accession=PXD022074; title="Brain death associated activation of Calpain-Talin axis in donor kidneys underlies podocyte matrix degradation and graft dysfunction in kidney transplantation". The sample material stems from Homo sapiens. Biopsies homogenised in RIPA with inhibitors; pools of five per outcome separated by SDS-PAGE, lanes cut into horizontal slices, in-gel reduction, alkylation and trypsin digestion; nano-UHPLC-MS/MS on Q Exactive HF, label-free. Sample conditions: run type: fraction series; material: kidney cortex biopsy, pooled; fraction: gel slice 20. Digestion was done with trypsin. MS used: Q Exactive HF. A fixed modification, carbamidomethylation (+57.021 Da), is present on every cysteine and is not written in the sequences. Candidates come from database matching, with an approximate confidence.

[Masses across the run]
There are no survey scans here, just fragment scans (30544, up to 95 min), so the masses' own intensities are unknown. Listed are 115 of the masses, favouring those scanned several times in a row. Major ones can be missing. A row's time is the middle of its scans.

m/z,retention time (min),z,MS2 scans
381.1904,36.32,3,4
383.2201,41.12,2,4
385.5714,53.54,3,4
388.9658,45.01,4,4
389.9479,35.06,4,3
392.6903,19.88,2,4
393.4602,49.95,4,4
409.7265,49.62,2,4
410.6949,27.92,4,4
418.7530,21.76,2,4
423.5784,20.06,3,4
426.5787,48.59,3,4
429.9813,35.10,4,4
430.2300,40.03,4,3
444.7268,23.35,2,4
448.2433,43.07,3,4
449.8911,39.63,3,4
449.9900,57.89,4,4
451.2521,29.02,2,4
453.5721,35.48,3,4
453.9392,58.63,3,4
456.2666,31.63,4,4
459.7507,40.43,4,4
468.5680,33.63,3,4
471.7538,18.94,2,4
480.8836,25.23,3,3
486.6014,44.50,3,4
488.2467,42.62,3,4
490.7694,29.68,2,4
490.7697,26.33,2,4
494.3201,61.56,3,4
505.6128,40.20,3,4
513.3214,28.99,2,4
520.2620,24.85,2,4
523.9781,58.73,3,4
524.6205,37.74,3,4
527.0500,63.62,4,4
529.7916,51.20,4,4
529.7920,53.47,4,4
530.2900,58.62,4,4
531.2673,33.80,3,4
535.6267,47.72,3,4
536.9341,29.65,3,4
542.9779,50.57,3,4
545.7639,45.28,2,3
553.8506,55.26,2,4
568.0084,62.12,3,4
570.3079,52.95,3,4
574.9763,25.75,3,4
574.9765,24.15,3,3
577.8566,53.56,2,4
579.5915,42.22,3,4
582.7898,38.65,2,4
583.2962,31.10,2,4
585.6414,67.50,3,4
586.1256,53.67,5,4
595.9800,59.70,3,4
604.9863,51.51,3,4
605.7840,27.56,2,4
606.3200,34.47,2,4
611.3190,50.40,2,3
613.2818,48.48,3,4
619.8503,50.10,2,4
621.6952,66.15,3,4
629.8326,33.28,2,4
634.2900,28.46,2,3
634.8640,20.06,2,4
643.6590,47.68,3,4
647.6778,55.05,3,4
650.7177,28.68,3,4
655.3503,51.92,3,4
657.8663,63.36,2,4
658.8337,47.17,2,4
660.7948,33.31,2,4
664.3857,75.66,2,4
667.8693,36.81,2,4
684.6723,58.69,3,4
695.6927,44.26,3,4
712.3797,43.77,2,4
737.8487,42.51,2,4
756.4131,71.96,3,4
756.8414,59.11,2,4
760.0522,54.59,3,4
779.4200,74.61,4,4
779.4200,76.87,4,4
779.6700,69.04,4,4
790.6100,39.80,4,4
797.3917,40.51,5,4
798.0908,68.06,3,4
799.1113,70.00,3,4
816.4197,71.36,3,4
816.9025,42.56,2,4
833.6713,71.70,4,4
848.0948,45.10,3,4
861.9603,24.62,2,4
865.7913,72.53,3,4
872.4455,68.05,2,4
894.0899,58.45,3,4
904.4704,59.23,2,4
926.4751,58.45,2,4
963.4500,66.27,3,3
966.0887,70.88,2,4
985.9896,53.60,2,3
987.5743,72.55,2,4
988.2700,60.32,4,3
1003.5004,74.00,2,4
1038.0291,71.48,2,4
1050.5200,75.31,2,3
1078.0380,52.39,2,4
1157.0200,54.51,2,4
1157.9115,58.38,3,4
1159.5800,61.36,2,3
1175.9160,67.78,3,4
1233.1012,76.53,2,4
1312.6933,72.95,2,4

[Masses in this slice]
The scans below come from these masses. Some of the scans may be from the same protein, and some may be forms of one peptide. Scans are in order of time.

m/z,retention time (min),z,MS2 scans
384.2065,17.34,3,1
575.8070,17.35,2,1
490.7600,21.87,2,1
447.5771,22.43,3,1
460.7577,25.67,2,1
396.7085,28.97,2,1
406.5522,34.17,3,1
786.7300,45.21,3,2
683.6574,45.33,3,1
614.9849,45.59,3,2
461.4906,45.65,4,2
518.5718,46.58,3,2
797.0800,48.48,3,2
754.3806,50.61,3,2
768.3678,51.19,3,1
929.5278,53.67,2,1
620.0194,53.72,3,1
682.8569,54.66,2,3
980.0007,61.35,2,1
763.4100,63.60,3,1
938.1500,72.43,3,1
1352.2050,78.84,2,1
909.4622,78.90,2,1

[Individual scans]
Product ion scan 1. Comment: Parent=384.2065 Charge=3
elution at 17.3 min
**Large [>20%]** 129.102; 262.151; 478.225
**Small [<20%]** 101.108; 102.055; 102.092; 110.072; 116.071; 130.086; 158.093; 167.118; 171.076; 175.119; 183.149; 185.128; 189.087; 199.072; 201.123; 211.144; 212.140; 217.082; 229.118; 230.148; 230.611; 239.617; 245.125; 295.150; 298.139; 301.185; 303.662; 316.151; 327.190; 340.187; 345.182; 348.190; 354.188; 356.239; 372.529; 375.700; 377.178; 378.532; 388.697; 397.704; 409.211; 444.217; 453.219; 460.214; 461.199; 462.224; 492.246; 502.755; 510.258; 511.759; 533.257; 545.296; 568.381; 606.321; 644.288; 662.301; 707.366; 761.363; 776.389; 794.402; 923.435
ID: KVESTKTDSR (0.99)
From: Peptidyl-prolyl cis-trans isomerase B (PPIB, P23284)
Fragment assignments: 101.108 a(1), 102.055 imm E, 158.093 y(1)-NH3, 171.076 int. ST-H2O, 175.119 y(1), 189.087 int. ST, 199.072 int. ES-H2O, 201.123 int. VE-CO, 211.144 b(2)-NH3, 212.140 int. TK-H2O, 217.082 int. ES, 229.118 int. VE, 230.148 int. TK, 230.611 y(4)-H2O++, 239.617 y(4)++, 245.125 y(2)-NH3, 262.151 y(2), 295.150 y(5)-NH3++, 298.139 int. VES-H2O, 303.662 y(5)++, 316.151 int. VES, 340.187 b(3)-NH3, 345.182 y(6)-H2O++, 354.188 y(6)++, 377.178 y(3), 378.532 parent-NH3+++, 388.697 y(7)-H2O++, 397.704 y(7)++, 453.219 y(8)-H2O++, 460.214 y(4)-H2O, 461.199 y(4)-NH3, 462.224 y(8)++, 478.225 y(4), 502.755 y(9)-H2O++, 511.759 y(9)++, 545.296 b(5), 606.321 y(5), 707.366 y(6), 776.389 y(7)-H2O, 794.402 y(7), 923.435 y(8)

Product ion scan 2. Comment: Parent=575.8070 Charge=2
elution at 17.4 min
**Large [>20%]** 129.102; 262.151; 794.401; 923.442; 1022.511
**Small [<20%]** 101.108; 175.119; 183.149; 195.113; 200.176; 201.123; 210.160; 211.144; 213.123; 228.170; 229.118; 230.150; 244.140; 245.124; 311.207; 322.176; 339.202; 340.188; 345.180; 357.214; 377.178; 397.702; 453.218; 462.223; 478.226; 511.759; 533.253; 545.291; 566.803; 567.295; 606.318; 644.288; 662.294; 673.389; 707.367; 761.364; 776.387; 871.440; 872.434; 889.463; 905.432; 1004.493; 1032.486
The same neutral mass as scan 1, in a different charge state and at about the same time. Shared peaks include scan 1's y(4), y(5), y(6), y(7), y(7)++, y(8), y(8)++ and y(9)++.
ID: KVESTKTDSR (0.99)
From: Peptidyl-prolyl cis-trans isomerase B (PPIB, P23284)
Fragment assignments: 101.108 a(1), 175.119 y(1), 200.176 a(2), 201.123 int. VE-CO, 210.160 b(2)-H2O, 211.144 b(2)-NH3, 228.170 b(2), 229.118 int. VE, 230.150 int. TK, 244.140 y(2)-H2O, 245.124 y(2)-NH3, 262.151 y(2), 339.202 b(3)-H2O, 340.188 b(3)-NH3, 345.180 y(6)-H2O++, 357.214 b(3), 377.178 y(3), 397.702 y(7)++, 453.218 y(8)-H2O++, 462.223 y(8)++, 478.226 y(4), 511.759 y(9)++, 545.291 b(5), 566.803 parent-H2O++, 567.295 parent-NH3++, 606.318 y(5), 673.389 b(6), 707.367 y(6), 776.387 y(7)-H2O, 794.401 y(7), 872.434 b(8)-NH3, 889.463 b(8), 905.432 y(8)-H2O, 923.442 y(8), 1004.493 y(9)-H2O, 1022.511 y(9)

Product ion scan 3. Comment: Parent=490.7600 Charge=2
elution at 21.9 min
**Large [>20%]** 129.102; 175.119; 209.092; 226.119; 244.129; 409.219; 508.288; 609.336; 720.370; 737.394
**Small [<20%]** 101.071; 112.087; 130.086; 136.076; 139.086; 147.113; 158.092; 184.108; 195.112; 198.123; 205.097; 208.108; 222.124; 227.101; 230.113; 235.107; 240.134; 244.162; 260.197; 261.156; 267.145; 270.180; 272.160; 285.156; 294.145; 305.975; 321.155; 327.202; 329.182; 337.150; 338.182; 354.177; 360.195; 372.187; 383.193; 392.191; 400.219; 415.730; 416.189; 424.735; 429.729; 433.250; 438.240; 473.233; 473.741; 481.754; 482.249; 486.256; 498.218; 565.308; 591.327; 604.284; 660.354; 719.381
ID: DKQTVAYR (0.99)
From: Sialate O-acetylesterase (SIAE, Q9HAT2)
Fragment assignments: 101.071 imm Q, 112.087 imm R-NH3, 136.076 imm Y, 158.092 y(1)-NH3, 175.119 y(1), 226.119 b(2)-H2O, 227.101 b(2)-NH3, 230.113 int. QT, 235.107 int. AY, 244.129 b(2), 272.160 int. TVA, 321.155 y(2)-NH3, 329.182 int. QTV, 338.182 y(2), 354.177 b(3)-H2O, 360.195 y(6)-H2O++, 372.187 b(3), 392.191 y(3)-NH3, 400.219 int. QTVA, 409.219 y(3), 424.735 y(7)-NH3++, 433.250 y(7)++, 473.233 b(4), 481.754 parent-H2O++, 482.249 parent-NH3++, 508.288 y(4), 591.327 y(5)-H2O, 609.336 y(5), 719.381 y(6)-H2O, 720.370 y(6)-NH3, 737.394 y(6)

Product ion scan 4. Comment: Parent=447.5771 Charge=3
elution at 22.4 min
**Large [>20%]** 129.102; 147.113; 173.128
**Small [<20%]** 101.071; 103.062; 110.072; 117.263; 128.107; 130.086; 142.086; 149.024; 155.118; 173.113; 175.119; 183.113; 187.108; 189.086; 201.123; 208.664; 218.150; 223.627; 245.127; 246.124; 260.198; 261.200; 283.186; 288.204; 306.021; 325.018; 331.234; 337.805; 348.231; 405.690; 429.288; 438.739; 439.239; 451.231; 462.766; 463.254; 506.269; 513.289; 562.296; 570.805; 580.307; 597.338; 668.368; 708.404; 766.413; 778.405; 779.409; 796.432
ID: TVDTKQAHELAK (0.99)
From: GTPase NRas (NRAS, P01111)
Fragment assignments: 101.071 imm Q, 110.072 imm H, 129.102 y(1)-H2O, 130.086 y(1)-NH3, 147.113 y(1), 173.128 a(2), 183.113 b(2)-H2O, 201.123 b(2), 218.150 y(2), 331.234 y(3), 451.231 int. AHEL, 462.766 y(8)++, 513.289 y(9)++, 562.296 b(10)++, 570.805 y(10)++, 580.307 y(5)-NH3, 597.338 y(5), 668.368 y(6), 779.409 y(7)-NH3, 796.432 y(7)

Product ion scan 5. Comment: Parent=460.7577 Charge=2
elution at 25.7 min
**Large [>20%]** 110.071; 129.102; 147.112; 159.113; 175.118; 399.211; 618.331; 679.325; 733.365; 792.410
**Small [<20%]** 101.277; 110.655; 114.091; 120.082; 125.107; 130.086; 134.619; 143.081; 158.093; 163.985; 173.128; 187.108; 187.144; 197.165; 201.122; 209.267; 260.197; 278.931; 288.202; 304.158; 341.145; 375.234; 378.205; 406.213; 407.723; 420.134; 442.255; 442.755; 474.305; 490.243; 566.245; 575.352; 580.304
ID: KIICMGAK (0.99)
From: Gamma-glutamylcyclotransferase (GGCT, O75223)
Fragment assignments: 129.102 y(1)-H2O, 130.086 y(1)-NH3, 147.112 y(1), 201.122 y(2)-NH3, 406.213 y(4), 566.245 y(5), 679.325 y(6), 792.410 y(7)

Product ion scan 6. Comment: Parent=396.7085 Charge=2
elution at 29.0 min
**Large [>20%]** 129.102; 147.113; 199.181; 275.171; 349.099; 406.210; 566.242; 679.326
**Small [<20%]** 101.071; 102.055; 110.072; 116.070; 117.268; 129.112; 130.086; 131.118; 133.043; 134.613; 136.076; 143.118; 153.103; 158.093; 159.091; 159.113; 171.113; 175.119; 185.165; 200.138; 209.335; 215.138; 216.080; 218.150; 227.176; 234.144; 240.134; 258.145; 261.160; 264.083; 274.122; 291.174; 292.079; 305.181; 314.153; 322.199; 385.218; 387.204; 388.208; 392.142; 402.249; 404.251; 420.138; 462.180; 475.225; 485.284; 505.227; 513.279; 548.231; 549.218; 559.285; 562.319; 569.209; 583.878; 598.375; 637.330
Relative to scan 5, this peptide measures about 128.10 Da lighter. The peaks in common include that scan's y(1), y(4), y(5) and y(6).
ID: IICMGAK (0.99)
From: Gamma-glutamylcyclotransferase (GGCT, O75223)
Fragment assignments: 129.102 y(1)-H2O, 130.086 y(1)-NH3, 133.043 imm C(cam), 147.113 y(1), 199.181 a(2), 200.138 y(2)-H2O, 218.150 y(2), 227.176 b(2), 258.145 y(3)-NH3, 264.083 int. CM-CO, 274.122 int. IC, 275.171 y(3), 292.079 int. CM, 349.099 int. CMG, 387.204 b(3), 406.210 y(4), 420.138 int. CMGA, 549.218 y(5)-NH3, 566.242 y(5), 679.326 y(6)
Likely co-fragmented peptide: IRDQLSAVASK/3 at m/z 396.56, with 234.144 y(2), 305.181 y(3), 385.218 b(3), 404.251 y(4), 513.279 b(4), 562.319 y(6)

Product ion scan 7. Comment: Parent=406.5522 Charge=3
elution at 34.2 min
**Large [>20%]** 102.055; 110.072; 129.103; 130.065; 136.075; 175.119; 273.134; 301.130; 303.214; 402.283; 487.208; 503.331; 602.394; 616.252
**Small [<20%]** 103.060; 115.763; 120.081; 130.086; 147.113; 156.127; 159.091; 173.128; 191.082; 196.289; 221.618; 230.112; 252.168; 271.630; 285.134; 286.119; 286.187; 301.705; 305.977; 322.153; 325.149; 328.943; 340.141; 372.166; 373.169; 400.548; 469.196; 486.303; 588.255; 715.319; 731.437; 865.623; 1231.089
ID: HYWEVTVKR (0.99)
From: SPRY domain-containing protein 4 (SPRYD4, Q8WW59)
Fragment assignments: 102.055 imm E, 110.072 imm H, 136.075 imm Y, 159.091 imm W, 175.119 y(1), 252.168 y(4)++, 273.134 a(2), 286.187 y(2)-NH3, 301.130 b(2), 301.705 y(5)++, 303.214 y(2), 400.548 parent-H2O+++, 402.283 y(3), 469.196 b(3)-H2O, 486.303 y(4)-NH3, 487.208 b(3), 503.331 y(4), 588.255 a(4), 602.394 y(5), 616.252 b(4), 715.319 b(5), 731.437 y(6)

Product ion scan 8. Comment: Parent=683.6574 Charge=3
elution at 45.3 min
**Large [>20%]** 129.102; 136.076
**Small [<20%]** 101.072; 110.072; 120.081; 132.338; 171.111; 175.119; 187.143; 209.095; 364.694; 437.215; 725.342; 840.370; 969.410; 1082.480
ID: ADKSTLSTYLEDCKFDR (0.90)
From: COMM domain-containing protein 3 (COMMD3, Q9UBI1)
Fragment assignments: 120.081 imm F, 136.076 imm Y, 175.119 y(1), 437.215 y(3), 725.342 y(5), 840.370 y(6), 969.410 y(7)

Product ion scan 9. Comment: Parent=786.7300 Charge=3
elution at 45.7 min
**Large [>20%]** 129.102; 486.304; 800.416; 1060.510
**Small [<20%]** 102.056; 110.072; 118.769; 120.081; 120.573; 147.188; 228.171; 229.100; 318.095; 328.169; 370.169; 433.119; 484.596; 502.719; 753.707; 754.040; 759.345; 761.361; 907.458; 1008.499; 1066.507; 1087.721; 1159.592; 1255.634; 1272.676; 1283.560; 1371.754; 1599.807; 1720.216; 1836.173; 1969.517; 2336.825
ID: VKDSDDVPMVLVGNKCDLPTR (0.99)
From: GTPase NRas (NRAS, P01111)
Fragment assignments: 228.171 b(2), 229.100 int. PM, 318.095 int. DSD, 328.169 int. VPM, 433.119 int. DSDD, 486.304 y(4), 753.707 y(20)+++, 754.040 y(20)+++ 13C, 759.345 b(7), 761.361 y(6), 800.416 y(14)++, 907.458 y(16)++, 1008.499 y(18)++, 1060.510 y(9), 1159.592 y(10), 1255.634 y(11)-NH3, 1272.676 y(11), 1371.754 y(12), 1599.807 y(14)

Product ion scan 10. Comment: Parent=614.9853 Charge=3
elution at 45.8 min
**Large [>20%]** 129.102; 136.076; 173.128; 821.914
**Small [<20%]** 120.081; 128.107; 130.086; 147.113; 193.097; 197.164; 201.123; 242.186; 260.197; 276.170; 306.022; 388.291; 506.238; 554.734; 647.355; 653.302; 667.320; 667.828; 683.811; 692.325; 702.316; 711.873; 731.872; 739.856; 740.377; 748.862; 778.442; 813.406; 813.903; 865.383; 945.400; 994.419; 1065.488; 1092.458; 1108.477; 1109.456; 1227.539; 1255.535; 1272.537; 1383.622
ID: SIYGERFPDENFKLK (0.99)
From: Peptidyl-prolyl cis-trans isomerase B (PPIB, P23284)
Fragment assignments: 120.081 imm F, 129.102 y(1)-H2O, 130.086 y(1)-NH3, 136.076 imm Y, 147.113 y(1), 173.128 a(2), 201.123 b(2), 242.186 y(2)-H2O, 260.197 y(2), 276.170 int. FK, 388.291 y(3), 506.238 int. YGER, 647.355 y(10)++, 711.873 y(11)++, 731.872 y(12)-NH3++, 740.377 y(12)++, 778.442 y(6), 813.406 y(13)-NH3++, 813.903 y(13)-NH3++ 13C, 821.914 y(13)++, 1065.488 b(9)

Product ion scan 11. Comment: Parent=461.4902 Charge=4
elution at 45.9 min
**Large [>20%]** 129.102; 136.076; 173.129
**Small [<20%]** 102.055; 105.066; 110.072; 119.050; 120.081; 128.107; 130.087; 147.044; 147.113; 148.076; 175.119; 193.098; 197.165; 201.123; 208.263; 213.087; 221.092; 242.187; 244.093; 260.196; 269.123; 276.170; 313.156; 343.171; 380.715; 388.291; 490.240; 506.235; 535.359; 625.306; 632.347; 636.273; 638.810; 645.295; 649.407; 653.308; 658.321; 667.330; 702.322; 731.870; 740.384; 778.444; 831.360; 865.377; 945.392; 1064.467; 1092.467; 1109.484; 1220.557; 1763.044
Same neutral mass as scan 10, in a different charge state and at about the same time. Shared peaks include scan 10's b(2), y(1), y(2), y(3), y(6) and y(12)++.
ID: SIYGERFPDENFKLK (0.99)
From: Peptidyl-prolyl cis-trans isomerase B (PPIB, P23284)
Fragment assignments: 102.055 imm E, 120.081 imm F, 129.102 y(1)-H2O, 130.087 y(1)-NH3, 136.076 imm Y, 147.113 y(1), 173.129 a(2), 193.098 int. YG-CO, 201.123 b(2), 213.087 int. PD, 221.092 int. YG, 242.187 y(2)-H2O, 244.093 int. EN, 260.196 y(2), 276.170 int. FK, 343.171 int. GER, 388.291 y(3), 490.240 int. GERF, 506.235 int. YGER, 535.359 y(4), 649.407 y(5), 731.870 y(12)-NH3++, 740.384 y(12)++, 778.444 y(6)

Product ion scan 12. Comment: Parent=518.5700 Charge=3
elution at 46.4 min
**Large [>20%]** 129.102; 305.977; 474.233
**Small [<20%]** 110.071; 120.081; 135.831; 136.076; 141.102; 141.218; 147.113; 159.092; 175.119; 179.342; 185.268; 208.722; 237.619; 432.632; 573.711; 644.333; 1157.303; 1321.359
ID: no confident match

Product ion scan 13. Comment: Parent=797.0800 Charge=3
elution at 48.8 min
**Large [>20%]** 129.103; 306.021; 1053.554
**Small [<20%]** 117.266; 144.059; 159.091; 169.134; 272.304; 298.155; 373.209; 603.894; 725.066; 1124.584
ID: KWYTMLANEKAPVEGIGQPEK (0.60)
From: SPRY domain-containing protein 4 (SPRYD4, Q8WW59), if the peptide is right
Fragment assignments: 129.103 y(1)-H2O, 159.091 imm W, 298.155 b(2)-NH3, 373.209 y(3), 1053.554 y(10), 1124.584 y(11)

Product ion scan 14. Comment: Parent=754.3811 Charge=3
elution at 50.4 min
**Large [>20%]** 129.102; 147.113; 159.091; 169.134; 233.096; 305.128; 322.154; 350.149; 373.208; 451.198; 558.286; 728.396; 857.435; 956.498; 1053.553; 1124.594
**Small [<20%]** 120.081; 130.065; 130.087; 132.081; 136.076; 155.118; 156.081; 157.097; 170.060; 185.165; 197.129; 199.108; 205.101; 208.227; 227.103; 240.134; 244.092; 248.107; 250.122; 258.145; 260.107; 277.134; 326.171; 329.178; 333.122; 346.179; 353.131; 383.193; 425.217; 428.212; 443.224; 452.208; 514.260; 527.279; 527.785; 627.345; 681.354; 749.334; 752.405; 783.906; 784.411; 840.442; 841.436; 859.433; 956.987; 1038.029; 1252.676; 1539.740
ID: WYTMLANEKAPVEGIGQPEK (0.99)
From: SPRY domain-containing protein 4 (SPRYD4, Q8WW59)
Fragment assignments: 129.102 y(1)-H2O, 130.087 y(1)-NH3, 136.076 imm Y, 147.113 y(1), 159.091 imm W, 169.134 int. PV-CO, 197.129 int. PV, 199.108 int. PE-CO, 205.101 int. TM-CO, 227.103 int. PE, 233.096 int. TM, 244.092 int. NE, 258.145 y(2)-H2O, 322.154 a(2), 326.171 int. PVE, 329.178 int. EKA, 346.179 int. TML, 350.149 b(2), 373.208 y(3), 383.193 int. PVEG, 428.212 int. LANE, 443.224 int. ANEK, 451.198 b(3), 527.279 y(10)++, 527.785 y(10)++ 13C, 558.286 y(5), 728.396 y(7), 783.906 y(15)++, 784.411 y(15)++ 13C, 840.442 y(16)++, 857.435 y(8), 956.498 y(9), 1038.029 y(19)++, 1053.553 y(10), 1124.594 y(11), 1252.676 y(12)

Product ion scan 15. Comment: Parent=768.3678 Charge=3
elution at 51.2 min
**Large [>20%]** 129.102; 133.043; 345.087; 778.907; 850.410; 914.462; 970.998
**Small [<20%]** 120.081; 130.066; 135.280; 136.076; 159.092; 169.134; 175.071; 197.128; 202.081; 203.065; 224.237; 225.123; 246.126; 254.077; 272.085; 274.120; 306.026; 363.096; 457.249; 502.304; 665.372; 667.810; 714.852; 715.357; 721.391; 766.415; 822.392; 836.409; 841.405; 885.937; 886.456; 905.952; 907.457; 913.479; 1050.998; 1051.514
ID: DSCIGVDDRSWVFTYAQRK (0.99)
From: SPRY domain-containing protein 4 (SPRYD4, Q8WW59)
Fragment assignments: 120.081 imm F, 129.102 y(1)-H2O, 133.043 imm C(cam), 136.076 imm Y, 159.092 imm W, 175.071 a(2), 203.065 b(2), 246.126 int. CI-CO, 274.120 int. CI, 345.087 b(3)-H2O, 363.096 b(3), 457.249 y(7)++, 502.304 y(4), 665.372 y(5), 721.391 y(11)++, 766.415 y(6), 778.907 y(12)++, 836.409 y(13)++, 885.937 y(14)++, 905.952 y(15)-NH3++, 913.479 y(7), 914.462 y(15)++, 970.998 y(16)++, 1050.998 y(17)++

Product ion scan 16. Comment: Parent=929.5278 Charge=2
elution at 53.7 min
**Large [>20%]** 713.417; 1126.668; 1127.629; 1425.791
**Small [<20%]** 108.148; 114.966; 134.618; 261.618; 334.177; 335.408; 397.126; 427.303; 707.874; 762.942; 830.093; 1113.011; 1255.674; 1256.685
ID: YGLVGLEPTKVALNVER (0.60)
From: SPRY domain-containing protein 4 (SPRYD4, Q8WW59), if the peptide is right
Fragment assignments: 334.177 b(3), 713.417 y(13)++, 762.942 y(14)++, 1126.668 y(10), 1425.791 y(13)

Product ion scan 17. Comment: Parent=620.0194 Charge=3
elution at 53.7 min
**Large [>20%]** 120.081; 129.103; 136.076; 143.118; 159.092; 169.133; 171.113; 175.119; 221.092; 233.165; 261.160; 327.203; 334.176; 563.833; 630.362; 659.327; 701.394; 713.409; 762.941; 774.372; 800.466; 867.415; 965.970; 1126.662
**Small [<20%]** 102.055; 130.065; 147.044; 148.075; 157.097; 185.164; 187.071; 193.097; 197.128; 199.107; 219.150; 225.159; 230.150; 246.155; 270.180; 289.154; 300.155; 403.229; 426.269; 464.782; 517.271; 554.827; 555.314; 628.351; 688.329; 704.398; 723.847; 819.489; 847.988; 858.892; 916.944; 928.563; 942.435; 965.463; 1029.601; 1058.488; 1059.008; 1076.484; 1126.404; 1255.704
ID: YGLVGLEPTKVALNVER (0.99)
From: SPRY domain-containing protein 4 (SPRYD4, Q8WW59)
Fragment assignments: 102.055 imm E, 129.103 int. VG-CO, 136.076 imm Y, 143.118 int. GL-CO, 157.097 int. VG, 171.113 int. GL, 175.119 y(1), 193.097 a(2), 199.107 int. PT, 221.092 b(2), 230.150 int. TK, 270.180 int. GLV, 300.155 int. GLE, 327.203 int. PTK, 334.176 b(3), 403.229 y(3), 426.269 int. PTKV, 464.782 y(8)++, 517.271 y(4), 554.827 y(10)-H2O++, 555.314 y(10)-NH3++, 563.833 y(10)++, 628.351 y(11)++, 630.362 y(5), 701.394 y(6), 704.398 y(13)-H2O++, 713.409 y(13)++, 762.941 y(14)++, 800.466 y(7), 819.489 y(15)++, 847.988 y(16)++, 928.563 y(8), 1029.601 y(9), 1126.662 y(10), 1255.704 y(11)

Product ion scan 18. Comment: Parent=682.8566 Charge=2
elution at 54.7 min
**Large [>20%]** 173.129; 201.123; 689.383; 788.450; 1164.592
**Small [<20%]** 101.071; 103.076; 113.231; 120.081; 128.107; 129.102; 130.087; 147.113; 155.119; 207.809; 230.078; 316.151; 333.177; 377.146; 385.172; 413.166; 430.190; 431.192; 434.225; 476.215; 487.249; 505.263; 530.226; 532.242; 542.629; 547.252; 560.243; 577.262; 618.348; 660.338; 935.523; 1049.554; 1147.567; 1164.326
ID: TVDNFVALATGEK (0.99)
From: Peptidyl-prolyl cis-trans isomerase B (PPIB, P23284)
Fragment assignments: 120.081 imm F, 129.102 y(1)-H2O, 130.087 y(1)-NH3, 147.113 y(1), 173.129 a(2), 201.123 b(2), 230.078 int. DN, 316.151 b(3), 333.177 y(3), 377.146 int. DNF, 413.166 b(4)-NH3, 430.190 b(4), 434.225 y(4), 476.215 int. VDNF, 487.249 y(5)-H2O, 505.263 y(5), 560.243 b(5)-NH3, 577.262 b(5), 618.348 y(6), 689.383 y(7), 788.450 y(8), 935.523 y(9), 1049.554 y(10), 1147.567 y(11)-NH3, 1164.592 y(11)

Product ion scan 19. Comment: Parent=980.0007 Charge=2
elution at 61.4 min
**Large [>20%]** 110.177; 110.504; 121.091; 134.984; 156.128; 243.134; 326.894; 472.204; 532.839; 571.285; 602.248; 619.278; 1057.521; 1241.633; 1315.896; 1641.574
ID: [Acetyl]-TVDNFVALATGEKGFGYK (0.35)
From: Peptidyl-prolyl cis-trans isomerase B (PPIB, P23284), if the peptide is right
Fragment assignments: 243.134 b(2), 472.204 b(4), 571.285 y(5), 602.248 b(5)-NH3, 619.278 b(5), 1057.521 y(10), 1241.633 y(12)

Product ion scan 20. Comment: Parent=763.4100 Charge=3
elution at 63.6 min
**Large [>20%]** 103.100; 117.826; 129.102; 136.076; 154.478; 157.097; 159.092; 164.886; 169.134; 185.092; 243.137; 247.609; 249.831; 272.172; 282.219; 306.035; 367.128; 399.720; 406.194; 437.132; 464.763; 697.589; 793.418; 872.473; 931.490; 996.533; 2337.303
ID: unidentified

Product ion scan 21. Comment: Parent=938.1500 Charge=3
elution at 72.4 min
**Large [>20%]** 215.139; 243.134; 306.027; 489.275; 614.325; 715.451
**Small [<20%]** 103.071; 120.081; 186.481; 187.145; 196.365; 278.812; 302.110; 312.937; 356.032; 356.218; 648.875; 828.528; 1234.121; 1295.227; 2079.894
ID: IELFCTEYQNNKNSLEILLGSIGR picked at isotope +1 (0.65) or IELFCTEYQNN[Deamidated]KNSLEILLGSIGR (0.10) or IELFCTEYQNNKN[Deamidated]SLEILLGSIGR (0.05) or IELFCTEYQN[Deamidated]NKNSLEILLGSIGR (0.05)
The extra dalton could be deamidation or an isotope peak.
From: COMM domain-containing protein 3 (COMMD3, Q9UBI1)
Fragment assignments (best match): 120.081 imm F, 215.139 a(2), 243.134 b(2), 356.218 b(3), 489.275 y(5), 715.451 y(7), 828.528 y(8), 1234.121 b(21)++

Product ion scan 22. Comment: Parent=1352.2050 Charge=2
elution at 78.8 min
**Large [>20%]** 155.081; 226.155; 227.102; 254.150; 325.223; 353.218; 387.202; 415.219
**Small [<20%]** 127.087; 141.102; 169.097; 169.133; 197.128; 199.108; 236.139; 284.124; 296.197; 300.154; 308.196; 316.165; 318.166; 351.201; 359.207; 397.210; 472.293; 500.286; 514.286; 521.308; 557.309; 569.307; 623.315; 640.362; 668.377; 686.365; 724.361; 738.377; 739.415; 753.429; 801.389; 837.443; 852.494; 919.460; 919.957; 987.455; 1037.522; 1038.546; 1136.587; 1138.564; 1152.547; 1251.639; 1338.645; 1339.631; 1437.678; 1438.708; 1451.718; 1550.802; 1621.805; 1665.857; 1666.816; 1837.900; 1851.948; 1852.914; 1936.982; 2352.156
ID: GPVVPAFALWDGELLTHSGLEVPEGL (0.99)
From: SPRY domain-containing protein 4 (SPRYD4, Q8WW59)
Fragment assignments: 127.087 a(2), 141.102 int. PA-CO, 155.081 b(2), 169.097 int. PA, 169.133 int. PV-CO, 197.128 int. PV, 199.108 int. PE-CO, 226.155 a(3), 227.102 int. PE, 236.139 b(3)-H2O, 254.150 b(3), 284.124 int. PEG, 296.197 int. PVV, 300.154 y(3)-H2O, 316.165 int. PAF, 318.166 y(3), 325.223 a(4), 353.218 b(4), 387.202 int. PAFA, 397.210 y(4)-H2O, 415.219 y(4), 500.286 int. PAFAL, 514.286 y(5), 521.308 b(6), 668.377 b(7), 686.365 int. PAFALW, 739.415 b(8), 852.494 b(9), 1037.522 y(10), 1138.564 y(11), 1550.802 y(15)

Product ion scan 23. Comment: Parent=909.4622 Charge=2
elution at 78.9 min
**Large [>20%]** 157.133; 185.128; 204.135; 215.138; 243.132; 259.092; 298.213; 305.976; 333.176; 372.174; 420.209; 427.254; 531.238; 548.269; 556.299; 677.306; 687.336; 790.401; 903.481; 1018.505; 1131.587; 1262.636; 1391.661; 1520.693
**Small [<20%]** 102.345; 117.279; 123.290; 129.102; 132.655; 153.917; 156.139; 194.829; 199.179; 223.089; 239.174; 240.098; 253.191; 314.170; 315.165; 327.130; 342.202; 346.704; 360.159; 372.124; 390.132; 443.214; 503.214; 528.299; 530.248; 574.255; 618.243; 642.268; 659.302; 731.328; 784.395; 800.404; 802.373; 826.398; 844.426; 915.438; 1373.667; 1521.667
ID: AIIEEMLDLLEQSEGK (0.99)
From: Pyroglutamyl-peptidase 1 (PGPEP1, Q9NXJ5)
Fragment assignments: 129.102 y(1)-H2O, 157.133 a(2), 185.128 b(2), 204.135 y(2), 215.138 int. IE-CO, 243.132 int. IE, 259.092 int. EE, 298.213 b(3), 315.165 y(3)-H2O, 333.176 y(3), 342.202 int. LDL, 360.159 int. MLD, 372.124 int. EEM-H2O, 372.174 int. IEE, 390.132 int. EEM, 420.209 y(4), 427.254 b(4), 503.214 int. IEEM, 528.299 a(5), 530.248 y(5)-H2O, 531.238 y(5)-NH3, 548.269 y(5), 556.299 b(5), 659.302 y(6)-H2O, 677.306 y(6), 687.336 b(6), 790.401 y(7), 903.481 y(8), 915.438 b(8), 1018.505 y(9), 1131.587 y(10), 1262.636 y(11), 1373.667 y(12)-H2O, 1391.661 y(12), 1520.693 y(13)

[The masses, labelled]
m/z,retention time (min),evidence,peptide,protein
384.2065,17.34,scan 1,KVESTKTDSR,PPIB
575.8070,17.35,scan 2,KVESTKTDSR,PPIB
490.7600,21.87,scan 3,DKQTVAYR,SIAE
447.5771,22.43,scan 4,TVDTKQAHELAK,NRAS
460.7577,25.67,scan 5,KIICMGAK,GGCT
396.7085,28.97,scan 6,IICMGAK,GGCT
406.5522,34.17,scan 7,HYWEVTVKR,SPRYD4
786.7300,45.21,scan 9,VKDSDDVPMVLVGNKCDLPTR,NRAS
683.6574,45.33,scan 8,ADKSTLSTYLEDCKFDR,COMMD3
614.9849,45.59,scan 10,SIYGERFPDENFKLK,PPIB
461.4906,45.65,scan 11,SIYGERFPDENFKLK,PPIB
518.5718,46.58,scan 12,unassigned,-
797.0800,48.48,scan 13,KWYTMLANEKAPVEGIGQPEK (uncertain),"SPRYD4, if the peptide is right"
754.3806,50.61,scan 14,WYTMLANEKAPVEGIGQPEK,SPRYD4
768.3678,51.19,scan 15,DSCIGVDDRSWVFTYAQRK,SPRYD4
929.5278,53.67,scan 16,YGLVGLEPTKVALNVER (uncertain),"SPRYD4, if the peptide is right"
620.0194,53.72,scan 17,YGLVGLEPTKVALNVER,SPRYD4
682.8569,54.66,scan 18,TVDNFVALATGEK,PPIB
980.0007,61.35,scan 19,[Acetyl]-TVDNFVALATGEKGFGYK (only a guess),"PPIB, if the peptide is right"
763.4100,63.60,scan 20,unassigned,-
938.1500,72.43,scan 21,IELFCTEYQNNKNSLEILLGSIGR picked at isotope +1 (uncertain),COMMD3
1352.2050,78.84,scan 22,GPVVPAFALWDGELLTHSGLEVPEGL,SPRYD4
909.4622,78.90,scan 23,AIIEEMLDLLEQSEGK,PGPEP1

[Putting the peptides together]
- Scans 1, 2, 10, 11 and 18: 3 peptides of Peptidyl-prolyl cis-trans isomerase B (PPIB, P23284). These scans cover residues 72-84, 117-131 and 181-190 of its 216 residues. Scan 19 may belong here too.
- Scans 4 and 9: 2 peptides of GTPase NRas (NRAS, P01111). These scans cover residues 103-135 of its 189 residues.
- Scans 5 and 6: 2 peptides of Gamma-glutamylcyclotransferase (GGCT, O75223). These scans cover residues 141-148 of its 188 residues.
- Scans 7, 14, 15, 17 and 22: 5 peptides of SPRY domain-containing protein 4 (SPRYD4, Q8WW59). These scans cover residues 54-70, 88-96, 112-150 and 182-207 of its 207 residues. Scans 13 and 16 may belong here too.
- Scans 8 and 21: 2 peptides of COMM domain-containing protein 3 (COMMD3, Q9UBI1). These scans cover residues 78-94 and 97-120 of its 195 residues.